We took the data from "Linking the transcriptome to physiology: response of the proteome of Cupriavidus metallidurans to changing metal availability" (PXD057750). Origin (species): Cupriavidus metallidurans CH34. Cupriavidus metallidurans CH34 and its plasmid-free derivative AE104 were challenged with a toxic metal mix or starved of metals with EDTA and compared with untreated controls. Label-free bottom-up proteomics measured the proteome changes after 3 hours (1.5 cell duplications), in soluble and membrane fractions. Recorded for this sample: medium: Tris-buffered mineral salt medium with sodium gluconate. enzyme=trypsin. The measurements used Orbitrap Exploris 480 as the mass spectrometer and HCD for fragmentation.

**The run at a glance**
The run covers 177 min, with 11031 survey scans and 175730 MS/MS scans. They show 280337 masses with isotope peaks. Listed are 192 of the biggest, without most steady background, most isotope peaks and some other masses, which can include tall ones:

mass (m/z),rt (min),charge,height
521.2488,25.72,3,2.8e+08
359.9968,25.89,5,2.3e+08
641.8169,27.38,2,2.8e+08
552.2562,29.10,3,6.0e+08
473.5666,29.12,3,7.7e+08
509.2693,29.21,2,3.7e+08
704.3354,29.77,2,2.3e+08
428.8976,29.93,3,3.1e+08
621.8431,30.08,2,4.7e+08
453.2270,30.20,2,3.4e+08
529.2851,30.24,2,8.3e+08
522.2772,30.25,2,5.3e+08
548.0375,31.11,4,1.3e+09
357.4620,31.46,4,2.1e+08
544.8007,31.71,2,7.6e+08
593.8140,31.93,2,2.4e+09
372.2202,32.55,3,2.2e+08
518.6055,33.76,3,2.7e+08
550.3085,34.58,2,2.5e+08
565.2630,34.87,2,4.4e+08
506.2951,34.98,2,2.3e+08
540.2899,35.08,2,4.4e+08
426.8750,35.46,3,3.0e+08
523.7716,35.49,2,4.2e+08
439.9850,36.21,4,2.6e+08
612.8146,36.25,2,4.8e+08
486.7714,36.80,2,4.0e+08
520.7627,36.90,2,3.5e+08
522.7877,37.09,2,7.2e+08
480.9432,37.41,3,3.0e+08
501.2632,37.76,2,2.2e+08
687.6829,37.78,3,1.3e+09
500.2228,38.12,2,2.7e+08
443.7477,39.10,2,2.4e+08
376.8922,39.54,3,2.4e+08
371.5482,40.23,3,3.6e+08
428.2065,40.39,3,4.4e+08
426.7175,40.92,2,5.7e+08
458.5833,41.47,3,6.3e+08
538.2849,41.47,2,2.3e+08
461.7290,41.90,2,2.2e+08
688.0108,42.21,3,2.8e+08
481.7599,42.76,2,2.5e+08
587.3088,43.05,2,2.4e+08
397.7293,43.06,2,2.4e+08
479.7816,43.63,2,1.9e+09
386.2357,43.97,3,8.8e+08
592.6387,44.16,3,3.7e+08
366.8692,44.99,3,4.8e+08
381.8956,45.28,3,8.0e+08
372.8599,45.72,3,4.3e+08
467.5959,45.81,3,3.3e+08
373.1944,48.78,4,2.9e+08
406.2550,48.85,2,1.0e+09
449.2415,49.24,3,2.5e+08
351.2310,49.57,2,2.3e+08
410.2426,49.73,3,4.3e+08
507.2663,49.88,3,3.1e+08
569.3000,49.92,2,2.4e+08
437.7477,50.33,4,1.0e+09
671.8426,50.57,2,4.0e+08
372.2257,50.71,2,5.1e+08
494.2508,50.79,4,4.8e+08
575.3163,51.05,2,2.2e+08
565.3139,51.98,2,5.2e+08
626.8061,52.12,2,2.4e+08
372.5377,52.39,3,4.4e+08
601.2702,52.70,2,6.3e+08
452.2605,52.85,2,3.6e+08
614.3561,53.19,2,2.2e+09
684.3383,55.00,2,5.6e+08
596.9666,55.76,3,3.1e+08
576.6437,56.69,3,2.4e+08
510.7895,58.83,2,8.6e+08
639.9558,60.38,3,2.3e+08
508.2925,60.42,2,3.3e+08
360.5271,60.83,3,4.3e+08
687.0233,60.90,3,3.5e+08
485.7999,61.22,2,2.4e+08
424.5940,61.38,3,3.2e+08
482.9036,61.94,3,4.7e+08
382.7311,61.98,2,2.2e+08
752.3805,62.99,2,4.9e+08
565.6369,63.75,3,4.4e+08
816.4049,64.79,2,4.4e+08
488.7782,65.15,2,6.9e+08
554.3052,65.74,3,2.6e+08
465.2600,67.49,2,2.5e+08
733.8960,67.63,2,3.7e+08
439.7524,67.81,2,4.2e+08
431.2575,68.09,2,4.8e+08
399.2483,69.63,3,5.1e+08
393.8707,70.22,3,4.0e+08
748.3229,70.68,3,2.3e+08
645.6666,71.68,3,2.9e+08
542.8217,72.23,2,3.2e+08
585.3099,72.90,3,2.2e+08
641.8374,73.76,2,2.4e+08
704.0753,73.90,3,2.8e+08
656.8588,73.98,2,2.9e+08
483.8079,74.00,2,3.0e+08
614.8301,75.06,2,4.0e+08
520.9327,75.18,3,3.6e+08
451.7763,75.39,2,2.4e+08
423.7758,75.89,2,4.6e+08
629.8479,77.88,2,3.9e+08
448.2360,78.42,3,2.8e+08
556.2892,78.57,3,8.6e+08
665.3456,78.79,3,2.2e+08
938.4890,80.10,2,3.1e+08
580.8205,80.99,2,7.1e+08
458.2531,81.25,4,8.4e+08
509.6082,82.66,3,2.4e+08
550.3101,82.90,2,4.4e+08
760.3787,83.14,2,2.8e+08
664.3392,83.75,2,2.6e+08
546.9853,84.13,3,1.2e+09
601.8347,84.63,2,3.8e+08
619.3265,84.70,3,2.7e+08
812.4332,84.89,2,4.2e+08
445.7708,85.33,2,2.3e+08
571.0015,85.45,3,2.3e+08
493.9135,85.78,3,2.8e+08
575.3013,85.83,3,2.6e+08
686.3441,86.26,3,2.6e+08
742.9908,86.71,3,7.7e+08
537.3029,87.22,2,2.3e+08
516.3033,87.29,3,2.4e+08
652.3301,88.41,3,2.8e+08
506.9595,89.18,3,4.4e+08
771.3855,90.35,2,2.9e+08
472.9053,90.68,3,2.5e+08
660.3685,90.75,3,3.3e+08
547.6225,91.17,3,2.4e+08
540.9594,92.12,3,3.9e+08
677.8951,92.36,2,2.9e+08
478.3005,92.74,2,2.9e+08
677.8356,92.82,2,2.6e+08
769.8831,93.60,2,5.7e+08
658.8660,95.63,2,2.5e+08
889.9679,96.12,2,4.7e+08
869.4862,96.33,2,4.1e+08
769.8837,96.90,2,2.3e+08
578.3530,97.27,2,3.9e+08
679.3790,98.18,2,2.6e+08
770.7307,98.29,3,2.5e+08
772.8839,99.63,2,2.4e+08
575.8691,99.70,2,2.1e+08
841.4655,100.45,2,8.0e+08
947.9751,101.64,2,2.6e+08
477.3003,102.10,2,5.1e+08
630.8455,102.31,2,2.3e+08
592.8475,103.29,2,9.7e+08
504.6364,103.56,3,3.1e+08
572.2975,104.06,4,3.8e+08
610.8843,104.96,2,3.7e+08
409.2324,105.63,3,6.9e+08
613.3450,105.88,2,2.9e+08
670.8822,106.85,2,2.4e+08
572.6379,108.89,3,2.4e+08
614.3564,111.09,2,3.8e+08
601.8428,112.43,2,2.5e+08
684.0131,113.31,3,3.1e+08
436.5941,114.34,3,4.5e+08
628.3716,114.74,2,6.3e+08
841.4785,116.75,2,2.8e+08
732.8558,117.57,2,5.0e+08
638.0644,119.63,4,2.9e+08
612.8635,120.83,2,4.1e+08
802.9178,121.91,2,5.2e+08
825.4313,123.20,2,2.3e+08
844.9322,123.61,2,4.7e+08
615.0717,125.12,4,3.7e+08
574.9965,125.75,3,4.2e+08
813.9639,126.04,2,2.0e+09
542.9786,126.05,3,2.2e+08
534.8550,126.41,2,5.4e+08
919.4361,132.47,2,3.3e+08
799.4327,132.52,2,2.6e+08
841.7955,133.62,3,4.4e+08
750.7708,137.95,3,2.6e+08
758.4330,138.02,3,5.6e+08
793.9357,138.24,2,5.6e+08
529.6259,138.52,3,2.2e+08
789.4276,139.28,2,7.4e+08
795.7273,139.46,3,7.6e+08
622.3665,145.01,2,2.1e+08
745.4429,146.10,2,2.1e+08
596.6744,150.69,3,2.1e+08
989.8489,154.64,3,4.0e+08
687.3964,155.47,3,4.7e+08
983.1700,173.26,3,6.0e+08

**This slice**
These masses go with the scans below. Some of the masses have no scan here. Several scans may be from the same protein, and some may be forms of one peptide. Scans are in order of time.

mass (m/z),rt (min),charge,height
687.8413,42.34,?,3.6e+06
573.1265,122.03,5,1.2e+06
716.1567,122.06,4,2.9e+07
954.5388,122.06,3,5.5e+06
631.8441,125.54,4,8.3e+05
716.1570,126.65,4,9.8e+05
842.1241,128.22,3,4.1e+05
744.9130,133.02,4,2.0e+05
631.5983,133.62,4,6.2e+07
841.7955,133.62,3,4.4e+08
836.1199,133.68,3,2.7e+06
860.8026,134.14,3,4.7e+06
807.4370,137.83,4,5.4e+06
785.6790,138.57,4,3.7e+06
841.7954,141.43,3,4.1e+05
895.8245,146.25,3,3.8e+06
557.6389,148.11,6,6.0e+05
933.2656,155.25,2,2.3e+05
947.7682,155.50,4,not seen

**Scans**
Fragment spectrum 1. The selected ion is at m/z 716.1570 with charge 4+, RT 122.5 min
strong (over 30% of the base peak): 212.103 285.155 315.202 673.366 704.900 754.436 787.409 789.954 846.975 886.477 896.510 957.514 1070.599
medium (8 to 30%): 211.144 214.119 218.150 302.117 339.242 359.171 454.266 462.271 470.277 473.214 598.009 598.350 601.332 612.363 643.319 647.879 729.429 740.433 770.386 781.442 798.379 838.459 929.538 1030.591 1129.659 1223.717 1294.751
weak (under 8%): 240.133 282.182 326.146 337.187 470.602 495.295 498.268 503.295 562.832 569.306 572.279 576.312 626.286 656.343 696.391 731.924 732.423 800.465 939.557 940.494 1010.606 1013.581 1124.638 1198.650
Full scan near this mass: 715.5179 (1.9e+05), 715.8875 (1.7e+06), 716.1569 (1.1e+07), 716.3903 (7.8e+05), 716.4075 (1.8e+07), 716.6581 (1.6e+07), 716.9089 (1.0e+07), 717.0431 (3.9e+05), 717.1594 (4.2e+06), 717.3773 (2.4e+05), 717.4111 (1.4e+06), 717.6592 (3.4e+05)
Annotation: y2 +AK (218.15), y3 +P (315.20), y4 +F (462.27), y5 +N (576.31), y6 +P (673.37), y6(2+) (337.19), y7 +N (787.41), y8 +V (886.48), y9 +A (957.51), y10 +I (1070.60), b2 +PI (211.14), b3 +K (339.24), b4 +D (454.27), b5 +F (601.33), b6 +K (729.43), b9 +PIA (1010.61), b10 +N (1124.64), b10(2+) (562.83), b11 +V (1223.72), b11(2+) (612.36), b12 +A (1294.75), b12(2+) (647.88), b13(2+) +N (704.90), b14(2+) +V (754.44), b14(3+) (503.30), b15(2+) +A (789.95), b16(2+) +N (846.98), b17(2+) +V (896.51), b17(3+) (598.01), y6-17 (656.34), y7-17 (770.39), y9-17 (940.49), b13-17(2+) (696.39), b15-17(2+) (781.44), b16-17(2+) (838.46), internal NP (212.10), internal NV (214.12), internal PIA (282.18), internal ANV (285.16), internal NPN (326.15), internal PNF (359.17), internal NPNF (473.21), internal PIANV (495.30)
Likeliest peptide: PIKDFKPIANVANVANVIAVNPNFPAK - 99%
Source protein: Extra-cytoplasmic Solute Receptor protein (bug, Q1LR19)

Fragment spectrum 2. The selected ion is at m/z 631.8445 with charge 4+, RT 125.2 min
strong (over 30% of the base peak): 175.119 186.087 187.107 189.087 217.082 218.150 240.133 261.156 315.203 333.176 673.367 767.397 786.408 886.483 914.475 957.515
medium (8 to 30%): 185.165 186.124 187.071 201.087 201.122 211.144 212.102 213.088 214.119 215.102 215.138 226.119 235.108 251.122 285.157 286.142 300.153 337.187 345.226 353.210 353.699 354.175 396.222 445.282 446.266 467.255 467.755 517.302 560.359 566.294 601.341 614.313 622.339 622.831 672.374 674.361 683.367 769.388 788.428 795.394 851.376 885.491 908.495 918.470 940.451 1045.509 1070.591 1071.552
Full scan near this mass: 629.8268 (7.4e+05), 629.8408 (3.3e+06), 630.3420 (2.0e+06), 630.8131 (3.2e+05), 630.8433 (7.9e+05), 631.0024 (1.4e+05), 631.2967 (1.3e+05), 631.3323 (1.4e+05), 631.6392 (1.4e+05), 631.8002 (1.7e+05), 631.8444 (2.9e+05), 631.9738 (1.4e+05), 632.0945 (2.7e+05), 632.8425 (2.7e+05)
Against scan 1, this peptide measures about 337.25 Da lighter. Recurring here: scan 1's y2, y3, y6, y6(2+), y8, y9 and y10.
Annotation: y2 +AK (218.15), y3 +P (315.20), y6 +PNF (673.37), y6(2+) (337.19), y8 +VN (886.48), y9 +A (957.52), y10 +I (1070.59), b5 (601.34), b6 +A (672.37), b7 +N (786.41), b8 +V (885.49), b10 +AN(+0.98) (1071.55), y2-17 (201.12), y18-17(2+) (918.47), b7-17 (769.39), a2 (235.11), internal ANV (285.16), internal VAN(+0.98) (286.14), internal PIAN (396.22)
Likeliest peptide: DFKPIANVAN(+0.98)VANVIAVNPNFPAK - 80% / DFKPIANVANVAN(+0.98)VIAVNPNFPAK - 10%
Source protein: Extra-cytoplasmic Solute Receptor protein (bug, Q1LR19)

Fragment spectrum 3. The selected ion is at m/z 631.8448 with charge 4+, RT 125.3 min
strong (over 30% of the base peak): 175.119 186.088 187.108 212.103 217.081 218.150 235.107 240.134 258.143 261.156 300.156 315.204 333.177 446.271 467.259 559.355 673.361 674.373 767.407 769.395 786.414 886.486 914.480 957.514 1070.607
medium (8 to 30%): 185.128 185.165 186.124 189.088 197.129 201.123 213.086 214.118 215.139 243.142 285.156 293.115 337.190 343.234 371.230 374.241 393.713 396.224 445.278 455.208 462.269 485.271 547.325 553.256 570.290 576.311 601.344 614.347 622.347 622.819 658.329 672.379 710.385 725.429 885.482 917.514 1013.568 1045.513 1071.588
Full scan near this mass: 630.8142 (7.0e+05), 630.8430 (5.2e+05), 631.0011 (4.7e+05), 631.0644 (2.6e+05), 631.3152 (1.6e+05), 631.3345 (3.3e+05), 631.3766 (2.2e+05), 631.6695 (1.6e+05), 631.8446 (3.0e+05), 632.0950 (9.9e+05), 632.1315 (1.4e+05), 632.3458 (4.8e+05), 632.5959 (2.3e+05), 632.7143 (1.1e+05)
Against scan 1, the neutral mass is about 337.25 Da lighter. The peaks in common include scan 1's y3, y4, y5, y6, y6(2+), y8, y9 and y10.
Annotation: y2 +AK (218.15), y3 +P (315.20), y4 +F (462.27), y5 +N (576.31), y6 +P (673.36), y6(2+) (337.19), y8 +VN (886.49), y9 +A (957.51), y10 +I (1070.61), b5 (601.34), b6 +A (672.38), b7 +N (786.41), b7(2+) (393.71), b8 +V (885.48), y2-17 (201.12), b7-17 (769.40), b18-18(2+) (917.51), a2 (235.11), internal ANV (285.16), internal PIAN (396.22)
Likeliest peptide: DFKPIANVAN(+0.98)VANVIAVNPNFPAK - 50% / DFKPIANVANVAN(+0.98)VIAVNPNFPAK - 35%
Source protein: Extra-cytoplasmic Solute Receptor protein (bug, Q1LR19)

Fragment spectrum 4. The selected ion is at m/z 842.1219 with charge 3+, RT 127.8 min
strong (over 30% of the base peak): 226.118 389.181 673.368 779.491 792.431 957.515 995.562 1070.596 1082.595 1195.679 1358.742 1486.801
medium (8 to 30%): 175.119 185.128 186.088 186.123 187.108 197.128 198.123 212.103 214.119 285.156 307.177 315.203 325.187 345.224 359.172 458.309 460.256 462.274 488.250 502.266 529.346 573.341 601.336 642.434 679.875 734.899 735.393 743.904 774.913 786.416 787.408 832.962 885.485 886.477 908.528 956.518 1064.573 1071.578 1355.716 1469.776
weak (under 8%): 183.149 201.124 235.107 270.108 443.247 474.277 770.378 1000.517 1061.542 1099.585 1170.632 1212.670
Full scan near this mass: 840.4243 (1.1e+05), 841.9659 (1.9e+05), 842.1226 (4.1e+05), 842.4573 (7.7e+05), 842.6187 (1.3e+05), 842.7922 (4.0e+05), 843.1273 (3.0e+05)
Relative to scan 1, the neutral mass is about 337.26 Da lighter. Recurring here: that scan's y3, y4, y6, y7, y8, y9 and y10.
Annotation: y3 +PAK (315.20), y4 +F (462.27), y6 +PN (673.37), y7 +N (787.41), y8 +V (886.48), y9 +A (957.52), y10 +I (1070.60), b4 (488.25), b5 +I (601.34), b7 +AN (786.42), b8 +V (885.49), b8(2+) (443.25), b9 +A (956.52), b11 +N(+0.98)V (1170.63), b13 +AN (1355.72), y2-17 (201.12), y7-17 (770.38), a2 (235.11), a4 (460.26), a5 (573.34), internal ANV (285.16), internal PNF (359.17)
Likeliest peptide: DFKPIANVAN(+0.98)VANVIAVNPNFPAK - 75% / DFKPIANVANVAN(+0.98)VIAVNPNFPAK - 20%
The doubt is over which residue is modified.
Source protein: Extra-cytoplasmic Solute Receptor protein (bug, Q1LR19)

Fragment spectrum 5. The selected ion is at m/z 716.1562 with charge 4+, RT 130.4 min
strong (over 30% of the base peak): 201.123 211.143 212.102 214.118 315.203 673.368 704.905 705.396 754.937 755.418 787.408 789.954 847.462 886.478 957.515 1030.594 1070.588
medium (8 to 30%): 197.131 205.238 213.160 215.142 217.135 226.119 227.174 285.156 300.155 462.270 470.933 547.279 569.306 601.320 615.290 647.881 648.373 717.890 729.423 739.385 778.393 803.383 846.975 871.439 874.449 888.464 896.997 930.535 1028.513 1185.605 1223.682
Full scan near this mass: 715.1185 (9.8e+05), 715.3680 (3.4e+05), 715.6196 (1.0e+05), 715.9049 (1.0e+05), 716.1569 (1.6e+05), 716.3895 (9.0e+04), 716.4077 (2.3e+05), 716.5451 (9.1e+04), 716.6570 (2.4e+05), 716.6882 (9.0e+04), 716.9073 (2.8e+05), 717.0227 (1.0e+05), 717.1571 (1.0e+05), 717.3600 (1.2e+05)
The same precursor as scan 1, but 8 min later. The peaks in common include that scan's b16(2+), y3, y4, y6, y7, y8, y9 and y10.
Annotation: y3 +PAK (315.20), y4 +F (462.27), y6 +PN (673.37), y7 +N (787.41), y8 +V (886.48), y9 +A (957.52), y10 +I (1070.59), b2 +PI (211.14), b6 (729.42), b12(2+) (647.88), b13(2+) +N (704.91), b15(2+) +VA (789.95), b16(2+) +N (846.98), y2-17 (201.12), internal NP (212.10), internal VI (213.16), internal NV (214.12), internal ANV (285.16)
Likeliest peptide: PIKDFKPIANVANVANVIAVNPNFPAK - 99%
Source protein: Extra-cytoplasmic Solute Receptor protein (bug, Q1LR19)

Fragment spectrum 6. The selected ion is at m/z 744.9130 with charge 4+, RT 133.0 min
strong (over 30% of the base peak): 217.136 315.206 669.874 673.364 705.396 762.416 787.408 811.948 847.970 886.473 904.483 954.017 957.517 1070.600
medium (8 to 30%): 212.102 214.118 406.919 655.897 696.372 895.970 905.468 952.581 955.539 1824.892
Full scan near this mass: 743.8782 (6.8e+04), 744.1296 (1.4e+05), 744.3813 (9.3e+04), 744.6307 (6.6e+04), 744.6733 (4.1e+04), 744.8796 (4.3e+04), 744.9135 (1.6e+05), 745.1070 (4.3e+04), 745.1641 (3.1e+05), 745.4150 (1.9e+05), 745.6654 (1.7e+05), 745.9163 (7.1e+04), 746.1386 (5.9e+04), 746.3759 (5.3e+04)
Against scan 1, the neutral mass is about 115.02 Da heavier. Shared peaks include that scan's y3, y6, y7, y8, y9 and y10. Shifted by that mass, divided by the ion's charge: scan 1's b11(2+) to 669.87 (b12(2+) here), b12(2+) to 705.40 (b13(2+) here), b13(2+) to 762.42 (b14(2+) here), b14(2+) to 811.95 (b15(2+) here), b16(2+) to 904.48 (b17(2+) here).
Annotation: y3 +PAK (315.21), y6 +PNF (673.36), y7 +N (787.41), y8 +V (886.47), y9 +A (957.52), y10 +I (1070.60), b12(2+) (669.87), b13(2+) +A (705.40), b14(2+) +N (762.42), b15(2+) +V (811.95), b17(2+) +AN (904.48), b18(2+) +V (954.02), b17-17(2+) (895.97), internal NP (212.10), internal NV (214.12)
Likeliest peptide: DPIKDFKPIANVANVANVIAVNPNFPAK - 90%
Source protein: Extra-cytoplasmic Solute Receptor protein (bug, Q1LR19)

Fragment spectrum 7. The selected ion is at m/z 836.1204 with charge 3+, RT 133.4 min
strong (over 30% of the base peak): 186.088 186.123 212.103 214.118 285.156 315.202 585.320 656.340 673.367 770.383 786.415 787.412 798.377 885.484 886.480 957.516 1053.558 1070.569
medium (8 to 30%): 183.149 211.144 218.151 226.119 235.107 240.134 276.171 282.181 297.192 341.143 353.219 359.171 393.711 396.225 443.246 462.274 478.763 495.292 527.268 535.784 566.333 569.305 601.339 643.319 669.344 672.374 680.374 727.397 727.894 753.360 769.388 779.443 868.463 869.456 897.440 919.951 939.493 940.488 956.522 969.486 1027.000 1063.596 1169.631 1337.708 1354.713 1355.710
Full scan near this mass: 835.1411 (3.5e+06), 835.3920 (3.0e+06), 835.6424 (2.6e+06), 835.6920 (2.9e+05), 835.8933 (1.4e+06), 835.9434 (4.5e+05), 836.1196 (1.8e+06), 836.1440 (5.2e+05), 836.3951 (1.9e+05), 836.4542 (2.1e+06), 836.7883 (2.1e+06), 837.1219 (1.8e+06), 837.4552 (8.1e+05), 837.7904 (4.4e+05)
Annotation: no assignments
Likeliest peptide: unidentified

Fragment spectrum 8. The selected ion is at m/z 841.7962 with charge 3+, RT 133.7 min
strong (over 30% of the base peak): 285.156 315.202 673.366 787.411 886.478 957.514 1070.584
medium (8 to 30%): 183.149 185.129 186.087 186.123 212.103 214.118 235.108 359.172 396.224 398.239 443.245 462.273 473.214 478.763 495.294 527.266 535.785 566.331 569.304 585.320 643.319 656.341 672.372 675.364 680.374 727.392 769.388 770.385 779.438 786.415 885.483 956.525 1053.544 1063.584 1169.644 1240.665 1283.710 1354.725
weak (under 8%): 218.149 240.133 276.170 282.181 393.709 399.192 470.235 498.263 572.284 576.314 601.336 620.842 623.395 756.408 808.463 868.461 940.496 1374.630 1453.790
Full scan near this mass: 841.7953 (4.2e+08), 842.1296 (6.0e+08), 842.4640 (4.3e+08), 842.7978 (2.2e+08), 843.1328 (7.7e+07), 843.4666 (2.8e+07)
Relative to scan 5, this peptide measures about 338.23 Da lighter. Shared peaks include that scan's y3, y4, y6, y7, y8 and y9. Moved by the same mass, divided by the ion's charge: that scan's b12(2+) to 478.76 (b9(2+) here), b13(2+) to 535.79 (b10(2+) here), b15(2+) to 620.84 (b12(2+) here).
Annotation: y2 +AK (218.15), y3 +P (315.20), y4 +F (462.27), y5 +N (576.31), y6 +P (673.37), y7 +N (787.41), y8 +V (886.48), y9 +A (957.51), y12 +NVI (1283.71), b5 (601.34), b6 +A (672.37), b7 +N (786.42), b7(2+) (393.71), b8 +V (885.48), b8(2+) (443.25), b9 +A (956.53), b9(2+) (478.76), b10(2+) +N (535.79), b11(2+) +V (585.32), b12 +A (1240.67), b12(2+) (620.84), b13 +N (1354.73), b14 +V (1453.79), b14(2+) (727.39), y6-17 (656.34), y7-17 (770.39), y9-17 (940.50), b4-18 (470.24), b7-17 (769.39), b8-17 (868.46), b10-17 (1053.54), b10-17(2+) (527.27), a2 (235.11), internal IA (185.13), internal AN (186.09), internal NV-28 (186.12), internal NP (212.10), internal NV (214.12), internal FK (276.17), internal PIA (282.18), internal ANV (285.16), internal PNF (359.17), internal PIAN (396.22), internal IANV (398.24), internal NPNF (473.21), internal PIANV (495.29), internal PIANVA (566.33)
Likeliest peptide: DFKPIANVANVANVIAVNPNFPAK - 99%
Source protein: Extra-cytoplasmic Solute Receptor protein (bug, Q1LR19)

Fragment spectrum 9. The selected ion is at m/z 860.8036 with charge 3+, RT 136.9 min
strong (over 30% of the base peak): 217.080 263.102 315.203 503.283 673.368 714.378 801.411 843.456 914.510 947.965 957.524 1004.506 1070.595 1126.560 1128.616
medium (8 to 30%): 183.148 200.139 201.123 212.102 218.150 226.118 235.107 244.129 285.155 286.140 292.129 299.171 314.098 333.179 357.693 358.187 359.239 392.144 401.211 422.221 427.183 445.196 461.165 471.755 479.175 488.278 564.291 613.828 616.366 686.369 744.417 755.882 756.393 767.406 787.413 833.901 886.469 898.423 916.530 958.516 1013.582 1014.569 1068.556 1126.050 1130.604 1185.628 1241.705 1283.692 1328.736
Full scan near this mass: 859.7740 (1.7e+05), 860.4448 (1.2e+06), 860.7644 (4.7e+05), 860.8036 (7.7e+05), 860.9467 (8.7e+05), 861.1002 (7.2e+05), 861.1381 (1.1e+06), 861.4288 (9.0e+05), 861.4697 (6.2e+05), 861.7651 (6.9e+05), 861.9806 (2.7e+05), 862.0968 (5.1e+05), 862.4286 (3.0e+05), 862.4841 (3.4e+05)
Against scan 8, this peptide measures about 57.02 Da heavier. The peaks in common include scan 8's y2, y3, y6, y7, y8, y9 and y12. Moved by the same mass, divided by the ion's charge: that scan's b7(2+) to 422.22, b8(2+) to 471.76, b10(2+) to 564.29, b11(2+) to 613.83.
Annotation: y2 +AK (218.15), y3 +P (315.20), y6 +PNF (673.37), y7 +N (787.41), y8 +V (886.47), y9 +A (957.52), y10 +I (1070.60), y12 +NV (1283.69), b2 +DF (263.10), b7(2+) (422.22), b8(2+) +V (471.76), b10(2+) +AN (564.29), b11(2+) +V (613.83), y2-18 (200.14), y2-17 (201.12), a2 (235.11), internal ANV (285.16), internal IAN (299.17)
Likeliest peptide: DFK(+57.02)PIANVANVANVIAVNPNFPAK - 65% / something unlisted - 35%
Source protein: Extra-cytoplasmic Solute Receptor protein (bug, Q1LR19), if the peptide is right

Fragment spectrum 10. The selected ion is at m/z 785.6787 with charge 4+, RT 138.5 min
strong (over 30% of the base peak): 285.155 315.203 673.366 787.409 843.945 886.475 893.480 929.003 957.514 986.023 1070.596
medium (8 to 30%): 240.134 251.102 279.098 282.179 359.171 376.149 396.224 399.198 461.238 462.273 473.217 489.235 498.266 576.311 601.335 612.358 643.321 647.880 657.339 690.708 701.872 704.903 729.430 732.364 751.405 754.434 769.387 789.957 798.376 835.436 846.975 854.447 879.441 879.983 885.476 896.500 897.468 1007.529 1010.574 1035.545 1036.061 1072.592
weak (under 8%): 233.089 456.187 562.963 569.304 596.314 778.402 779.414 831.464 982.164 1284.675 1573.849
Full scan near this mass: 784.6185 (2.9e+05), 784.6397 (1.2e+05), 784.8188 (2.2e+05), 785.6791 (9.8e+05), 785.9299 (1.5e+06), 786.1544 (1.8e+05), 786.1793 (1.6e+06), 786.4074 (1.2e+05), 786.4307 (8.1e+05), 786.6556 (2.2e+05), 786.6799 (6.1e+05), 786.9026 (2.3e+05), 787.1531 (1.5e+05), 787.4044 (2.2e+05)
Relative to scan 6, this peptide measures about 163.06 Da heavier. The peaks in common include that scan's y3, y6, y7, y8, y9 and y10. Moved by the same mass, divided by the ion's charge: scan 6's b12(2+) to 751.41 (b13(2+) here), b14(2+) to 843.95 (b15(2+) here), b15(2+) to 893.48 (b16(2+) here), b17(2+) to 986.02 (b18(2+) here), b18(2+) to 1035.55 (b19(2+) here).
Annotation: y3 +PAK (315.20), y4 +F (462.27), y5 +N (576.31), y6 +P (673.37), y7 +N (787.41), y8 +V (886.48), y9 +A (957.51), y10 +I (1070.60), y22(3+) (754.43), b2 +YD (279.10), b3 +P (376.15), b4 +I (489.24), b6 +KD (732.36), b8 +FK (1007.53), b12(2+) (701.87), b13(2+) +V (751.41), b15(2+) +AN (843.95), b15(3+) (562.96), b16(2+) +V (893.48), b17(2+) +A (929.00), b18(2+) +N (986.02), b19(2+) +V (1035.55), b19(3+) (690.71), b14-17(2+) (778.40), b15-17(2+) (835.44), a2 (251.10), a4 (461.24), internal PIA (282.18), internal ANV (285.16), internal PNF (359.17), internal PIAN (396.22), internal NVAN (399.20), internal NPNF (473.22), internal PIKDF (601.34), internal PIKDFK (729.43)
Likeliest peptide: YDPIKDFKPIANVANVANVIAVNPNFPAK - 99%
Source protein: Extra-cytoplasmic Solute Receptor protein (bug, Q1LR19)

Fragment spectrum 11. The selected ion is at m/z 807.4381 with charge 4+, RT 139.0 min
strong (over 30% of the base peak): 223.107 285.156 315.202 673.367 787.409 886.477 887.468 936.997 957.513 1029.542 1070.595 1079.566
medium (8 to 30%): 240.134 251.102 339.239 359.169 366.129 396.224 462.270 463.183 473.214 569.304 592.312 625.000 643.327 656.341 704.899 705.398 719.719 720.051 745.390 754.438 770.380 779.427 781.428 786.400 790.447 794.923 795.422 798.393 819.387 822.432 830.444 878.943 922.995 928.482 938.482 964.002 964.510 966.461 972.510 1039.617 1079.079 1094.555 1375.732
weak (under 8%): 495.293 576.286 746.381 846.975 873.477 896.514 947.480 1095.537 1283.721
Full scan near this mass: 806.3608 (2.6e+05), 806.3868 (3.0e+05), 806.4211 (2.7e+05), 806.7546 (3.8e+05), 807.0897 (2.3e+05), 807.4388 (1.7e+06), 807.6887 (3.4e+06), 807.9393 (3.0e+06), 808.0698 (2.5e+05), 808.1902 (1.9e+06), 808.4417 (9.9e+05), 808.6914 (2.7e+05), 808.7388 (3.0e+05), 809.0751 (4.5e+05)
Relative to scan 10, the neutral mass is about 87.04 Da heavier. Shared peaks include scan 10's y3, y4, y6, y7, y8, y9, y10 and y22(3+). Moved by the same mass, divided by the ion's charge: that scan's b2 to 366.13 (b3 here), b3 to 463.18 (b4 here), b6 to 819.39 (b7 here), b8 to 1094.56 (b9 here), b12(2+) to 745.39 (b13(2+) here).
Annotation: y3 +PAK (315.20), y4 +F (462.27), y6 +PN (673.37), y7 +N (787.41), y8 +V (886.48), y9 +A (957.51), y10 +I (1070.60), y12 +NV (1283.72), y22(3+) (754.44), b2 +SY (251.10), b3 +D (366.13), b4 +P (463.18), b7 +IKD (819.39), b8 +F (966.46), b9 +K (1094.56), b12 +PIA (1375.73), b13(2+) +N (745.39), b14(2+) +V (794.92), b15(2+) +A (830.44), b16(2+) +N (887.47), b17(2+) +V (937.00), b17(3+) (625.00), b18(2+) +A (972.51), b19(2+) +N (1029.54), b20(2+) +V (1079.08), b20(3+) (719.72), y6-17 (656.34), y7-17 (770.38), b14-17(2+) (786.40), b16-17(2+) (878.94), b17-17(2+) (928.48), b18-17(2+) (964.00), a2 (223.11), internal ANV (285.16), internal PIK (339.24), internal PNF (359.17), internal PIAN (396.22), internal NPNF (473.21), internal PIANV (495.29), b20(3+) iso1 (720.05), b14(2+) iso1 (795.42), b18-17(2+) iso1 (964.51)
Likeliest peptide: SYDPIKDFKPIANVANVANVIAVNPNFPAK - 99%
Source protein: Extra-cytoplasmic Solute Receptor protein (bug, Q1LR19)

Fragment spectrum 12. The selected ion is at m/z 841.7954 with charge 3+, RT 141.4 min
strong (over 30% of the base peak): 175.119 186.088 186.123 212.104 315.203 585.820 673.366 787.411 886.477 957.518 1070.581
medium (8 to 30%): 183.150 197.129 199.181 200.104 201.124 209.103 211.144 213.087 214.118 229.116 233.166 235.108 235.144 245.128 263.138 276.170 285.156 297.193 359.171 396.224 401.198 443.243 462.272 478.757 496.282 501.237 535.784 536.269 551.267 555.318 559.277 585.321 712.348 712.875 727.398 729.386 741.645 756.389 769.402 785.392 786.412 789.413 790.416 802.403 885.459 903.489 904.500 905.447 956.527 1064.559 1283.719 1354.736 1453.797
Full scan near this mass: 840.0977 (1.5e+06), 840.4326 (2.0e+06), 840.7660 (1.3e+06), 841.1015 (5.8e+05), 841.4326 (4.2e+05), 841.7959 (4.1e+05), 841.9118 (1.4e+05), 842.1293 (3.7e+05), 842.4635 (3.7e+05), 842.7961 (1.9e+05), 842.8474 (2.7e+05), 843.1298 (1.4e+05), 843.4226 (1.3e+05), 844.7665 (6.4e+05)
The same precursor as scan 8, but 8 min later. The peaks in common include scan 8's b14(2+), y3, y4, y6, y7, y8, y9 and y12.
Annotation: y3 +PAK (315.20), y4 +F (462.27), y6 +PN (673.37), y7 +N (787.41), y8 +V (886.48), y9 +A (957.52), y12 +NVI (1283.72), b7 (786.41), b8(2+) +V (443.24), b9 +A (956.53), b9(2+) (478.76), b10 +N (1070.58), b10(2+) (535.78), b11(2+) +V (585.32), b13 +AN (1354.74), b14 +V (1453.80), b14(2+) (727.40), y2-17 (201.12), y3-18 (297.19), y5-17 (559.28), b7-17 (769.40), a2 (235.11), internal PI-28 (183.15), internal AN (186.09), internal NV-28 (186.12), internal PI (211.14), internal NP (212.10), internal NV (214.12), internal FP (245.13), internal FK (276.17), internal ANV (285.16), internal PNF (359.17), internal PIAN (396.22)
Likeliest peptide: DFKPIANVANVANVIAVNPNFPAK - 99%
Source protein: Extra-cytoplasmic Solute Receptor protein (bug, Q1LR19)

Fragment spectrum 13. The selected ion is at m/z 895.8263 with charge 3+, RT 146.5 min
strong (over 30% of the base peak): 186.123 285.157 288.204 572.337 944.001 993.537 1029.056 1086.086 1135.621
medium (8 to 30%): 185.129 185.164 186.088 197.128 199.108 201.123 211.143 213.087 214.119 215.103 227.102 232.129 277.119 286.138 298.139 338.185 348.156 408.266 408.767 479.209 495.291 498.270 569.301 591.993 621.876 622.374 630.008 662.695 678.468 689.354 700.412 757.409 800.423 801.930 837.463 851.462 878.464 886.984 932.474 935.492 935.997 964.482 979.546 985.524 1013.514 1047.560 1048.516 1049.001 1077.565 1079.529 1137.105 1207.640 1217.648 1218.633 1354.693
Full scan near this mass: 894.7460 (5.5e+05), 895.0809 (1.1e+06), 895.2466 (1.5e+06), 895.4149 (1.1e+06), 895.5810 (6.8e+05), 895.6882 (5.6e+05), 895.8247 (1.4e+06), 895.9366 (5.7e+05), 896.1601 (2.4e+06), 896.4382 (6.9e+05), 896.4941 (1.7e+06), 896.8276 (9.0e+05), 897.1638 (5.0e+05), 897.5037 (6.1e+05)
Annotation: y2 +VN (232.13), y7 (700.41), b2 +LS (201.12), b4 +YD (479.21), b6 +PI (689.35), b8 +KD (932.47), b9 +F (1079.53), b10 +K (1207.64), b14(2+) (801.93), b15(2+) +V (851.46), b16(2+) +A (886.98), b17(2+) +N (944.00), b18(2+) +V (993.54), b19(2+) +A (1029.06), b20(2+) +N (1086.09), b21(2+) +V (1135.62), y2-18 (214.12), y2-17 (215.10), y3-18 (285.16), y3-17 (286.14), b7-17 (800.42), b16-17(2+) (878.46), b17-17(2+) (935.49), b20-17(2+) (1077.57), internal IA (185.13), internal AN (186.09), internal PI (211.14), internal DP (213.09), internal PIANV (495.29), b17-17(2+) iso1 (936.00)
Likeliest peptide: LSYDPIKDFKPIANVANVANVIAVN - 99%
Source protein: Extra-cytoplasmic Solute Receptor protein (bug, Q1LR19)

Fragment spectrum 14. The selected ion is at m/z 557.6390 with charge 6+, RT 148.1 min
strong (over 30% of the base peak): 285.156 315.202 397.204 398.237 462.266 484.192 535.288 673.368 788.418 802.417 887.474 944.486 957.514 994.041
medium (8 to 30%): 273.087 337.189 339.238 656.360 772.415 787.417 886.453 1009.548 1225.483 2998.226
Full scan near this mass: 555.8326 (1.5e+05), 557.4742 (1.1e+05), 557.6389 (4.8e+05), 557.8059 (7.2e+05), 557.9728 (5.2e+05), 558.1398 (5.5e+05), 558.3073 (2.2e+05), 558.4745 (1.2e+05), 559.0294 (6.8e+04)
Compared with scan 11, the neutral mass is about 114.07 Da heavier. Recurring here: that scan's y3, y4, y6, y7 and y9. Moved by the same mass, divided by the ion's charge: that scan's b13(2+) to 802.42 (b14(2+) here), b15(2+) to 887.47 (b16(2+) here), b16(2+) to 944.49 (b17(2+) here), b17(2+) to 994.04 (b18(2+) here).
Annotation: y3 +PAK (315.20), y4 +F (462.27), y6 +PN (673.37), y6(2+) (337.19), y7 +N (787.42), y9 +AV (957.51), b14(2+) (802.42), b14(3+) (535.29), b16(2+) +VA (887.47), b17(2+) +N (944.49), b18(2+) +V (994.04), b28(3+) (1009.55), internal VAN (285.16), internal PIK (339.24), internal ANVI (398.24)
Likeliest peptide: LSYDPIKDFKPIAN(+0.98)VANVANVIAVNPNFPAK - 75% / something unlisted - 25%
Source protein: Extra-cytoplasmic Solute Receptor protein (bug, Q1LR19), if the peptide is right

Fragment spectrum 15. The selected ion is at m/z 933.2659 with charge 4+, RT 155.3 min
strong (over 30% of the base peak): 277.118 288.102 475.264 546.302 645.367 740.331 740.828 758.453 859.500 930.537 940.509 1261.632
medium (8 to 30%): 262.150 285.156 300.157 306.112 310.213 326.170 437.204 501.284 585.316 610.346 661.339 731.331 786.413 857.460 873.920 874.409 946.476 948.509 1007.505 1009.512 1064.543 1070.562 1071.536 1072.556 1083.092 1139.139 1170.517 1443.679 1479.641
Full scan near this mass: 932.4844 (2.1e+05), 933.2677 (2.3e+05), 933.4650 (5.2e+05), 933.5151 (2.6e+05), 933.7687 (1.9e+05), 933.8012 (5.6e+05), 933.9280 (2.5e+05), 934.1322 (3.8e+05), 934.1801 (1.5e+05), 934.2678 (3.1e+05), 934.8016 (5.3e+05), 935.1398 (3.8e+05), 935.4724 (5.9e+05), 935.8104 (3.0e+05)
Against scan 12, this peptide measures about 1206.67 Da heavier. Recurring here: that scan's b7, b10 and b11(2+).
Annotation: y16(2+) (940.51), y20(2+) (1139.14), b7 (786.41), b10 +VAN (1070.56), b11(2+) +V (585.32)
Likeliest peptide: DFKPIANVANVANVIAVNPNFPAKDYKEFLAVLK - 60% / something unlisted - 40%
Source protein: Extra-cytoplasmic Solute Receptor protein (bug, Q1LR19), if the peptide is right

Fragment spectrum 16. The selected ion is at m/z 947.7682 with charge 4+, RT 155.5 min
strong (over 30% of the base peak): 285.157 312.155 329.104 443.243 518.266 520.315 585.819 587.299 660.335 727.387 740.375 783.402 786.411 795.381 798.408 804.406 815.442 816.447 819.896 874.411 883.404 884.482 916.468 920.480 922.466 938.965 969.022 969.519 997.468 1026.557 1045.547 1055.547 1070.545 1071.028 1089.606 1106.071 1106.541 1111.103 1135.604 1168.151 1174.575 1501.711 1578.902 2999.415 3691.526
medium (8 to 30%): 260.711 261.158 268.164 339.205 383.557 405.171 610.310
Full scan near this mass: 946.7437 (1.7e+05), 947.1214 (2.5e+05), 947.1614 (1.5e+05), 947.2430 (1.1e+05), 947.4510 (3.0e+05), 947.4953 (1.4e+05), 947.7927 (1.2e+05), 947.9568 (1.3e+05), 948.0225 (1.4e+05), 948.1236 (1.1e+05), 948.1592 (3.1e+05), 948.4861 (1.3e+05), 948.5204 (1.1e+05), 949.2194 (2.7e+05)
Annotation: y16(2+) (969.52), y17(2+) +N (1026.56), y20(2+) +IAV (1168.15), b7 (786.41), b8(2+) +V (443.24), b10 +AN (1070.55), b14(2+) (727.39)
Likeliest peptide: DFKPIANVANVANVIAVNPNFPAK(+58.01)DYKEFLAVLK - 15% / DFKPIANVANVANVIAVNPNFPAKDYK(+58.01)EFLAVLK - 15% / something unlisted - 70%
The doubt is over which residue is modified.
Source protein: Extra-cytoplasmic Solute Receptor protein (bug, Q1LR19), if the peptide is right

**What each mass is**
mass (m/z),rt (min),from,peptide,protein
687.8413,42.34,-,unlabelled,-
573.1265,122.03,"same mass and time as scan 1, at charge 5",PIKDFKPIANVANVANVIAVNPNFPAK,bug
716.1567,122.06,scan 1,PIKDFKPIANVANVANVIAVNPNFPAK,bug
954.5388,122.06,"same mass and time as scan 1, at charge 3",PIKDFKPIANVANVANVIAVNPNFPAK,bug
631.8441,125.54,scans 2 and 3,DFKPIANVAN(+0.98)VANVIAVNPNFPAK (uncertain),bug
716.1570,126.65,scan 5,PIKDFKPIANVANVANVIAVNPNFPAK,bug
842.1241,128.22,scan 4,DFKPIANVAN(+0.98)VANVIAVNPNFPAK (site uncertain),bug
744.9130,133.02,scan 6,DPIKDFKPIANVANVANVIAVNPNFPAK,bug
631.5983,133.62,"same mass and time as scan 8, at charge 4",DFKPIANVANVANVIAVNPNFPAK,bug
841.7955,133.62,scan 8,DFKPIANVANVANVIAVNPNFPAK,bug
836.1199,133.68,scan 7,unlabelled,-
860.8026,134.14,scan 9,DFK(+57.02)PIANVANVANVIAVNPNFPAK (uncertain),"bug, if the peptide is right"
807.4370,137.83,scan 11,SYDPIKDFKPIANVANVANVIAVNPNFPAK,bug
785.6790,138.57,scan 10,YDPIKDFKPIANVANVANVIAVNPNFPAK,bug
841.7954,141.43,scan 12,DFKPIANVANVANVIAVNPNFPAK,bug
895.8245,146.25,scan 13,LSYDPIKDFKPIANVANVANVIAVN,bug
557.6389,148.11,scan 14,LSYDPIKDFKPIAN(+0.98)VANVANVIAVNPNFPAK (uncertain),"bug, if the peptide is right"
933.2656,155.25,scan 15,DFKPIANVANVANVIAVNPNFPAKDYKEFLAVLK (uncertain),"bug, if the peptide is right"
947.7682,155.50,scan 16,DFKPIANVANVANVIAVNPNFPAK(+58.01)DYKEFLAVLK (only a guess),"bug, if the peptide is right"

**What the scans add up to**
- Scans 1, 2, 3, 4, 5, 6, 8, 10, 11, 12 and 13: 6 peptides of Extra-cytoplasmic Solute Receptor protein (bug, Q1LR19). These scans cover residues 109-139 of its 326 residues. Scans 9, 14, 15 and 16 may belong here too.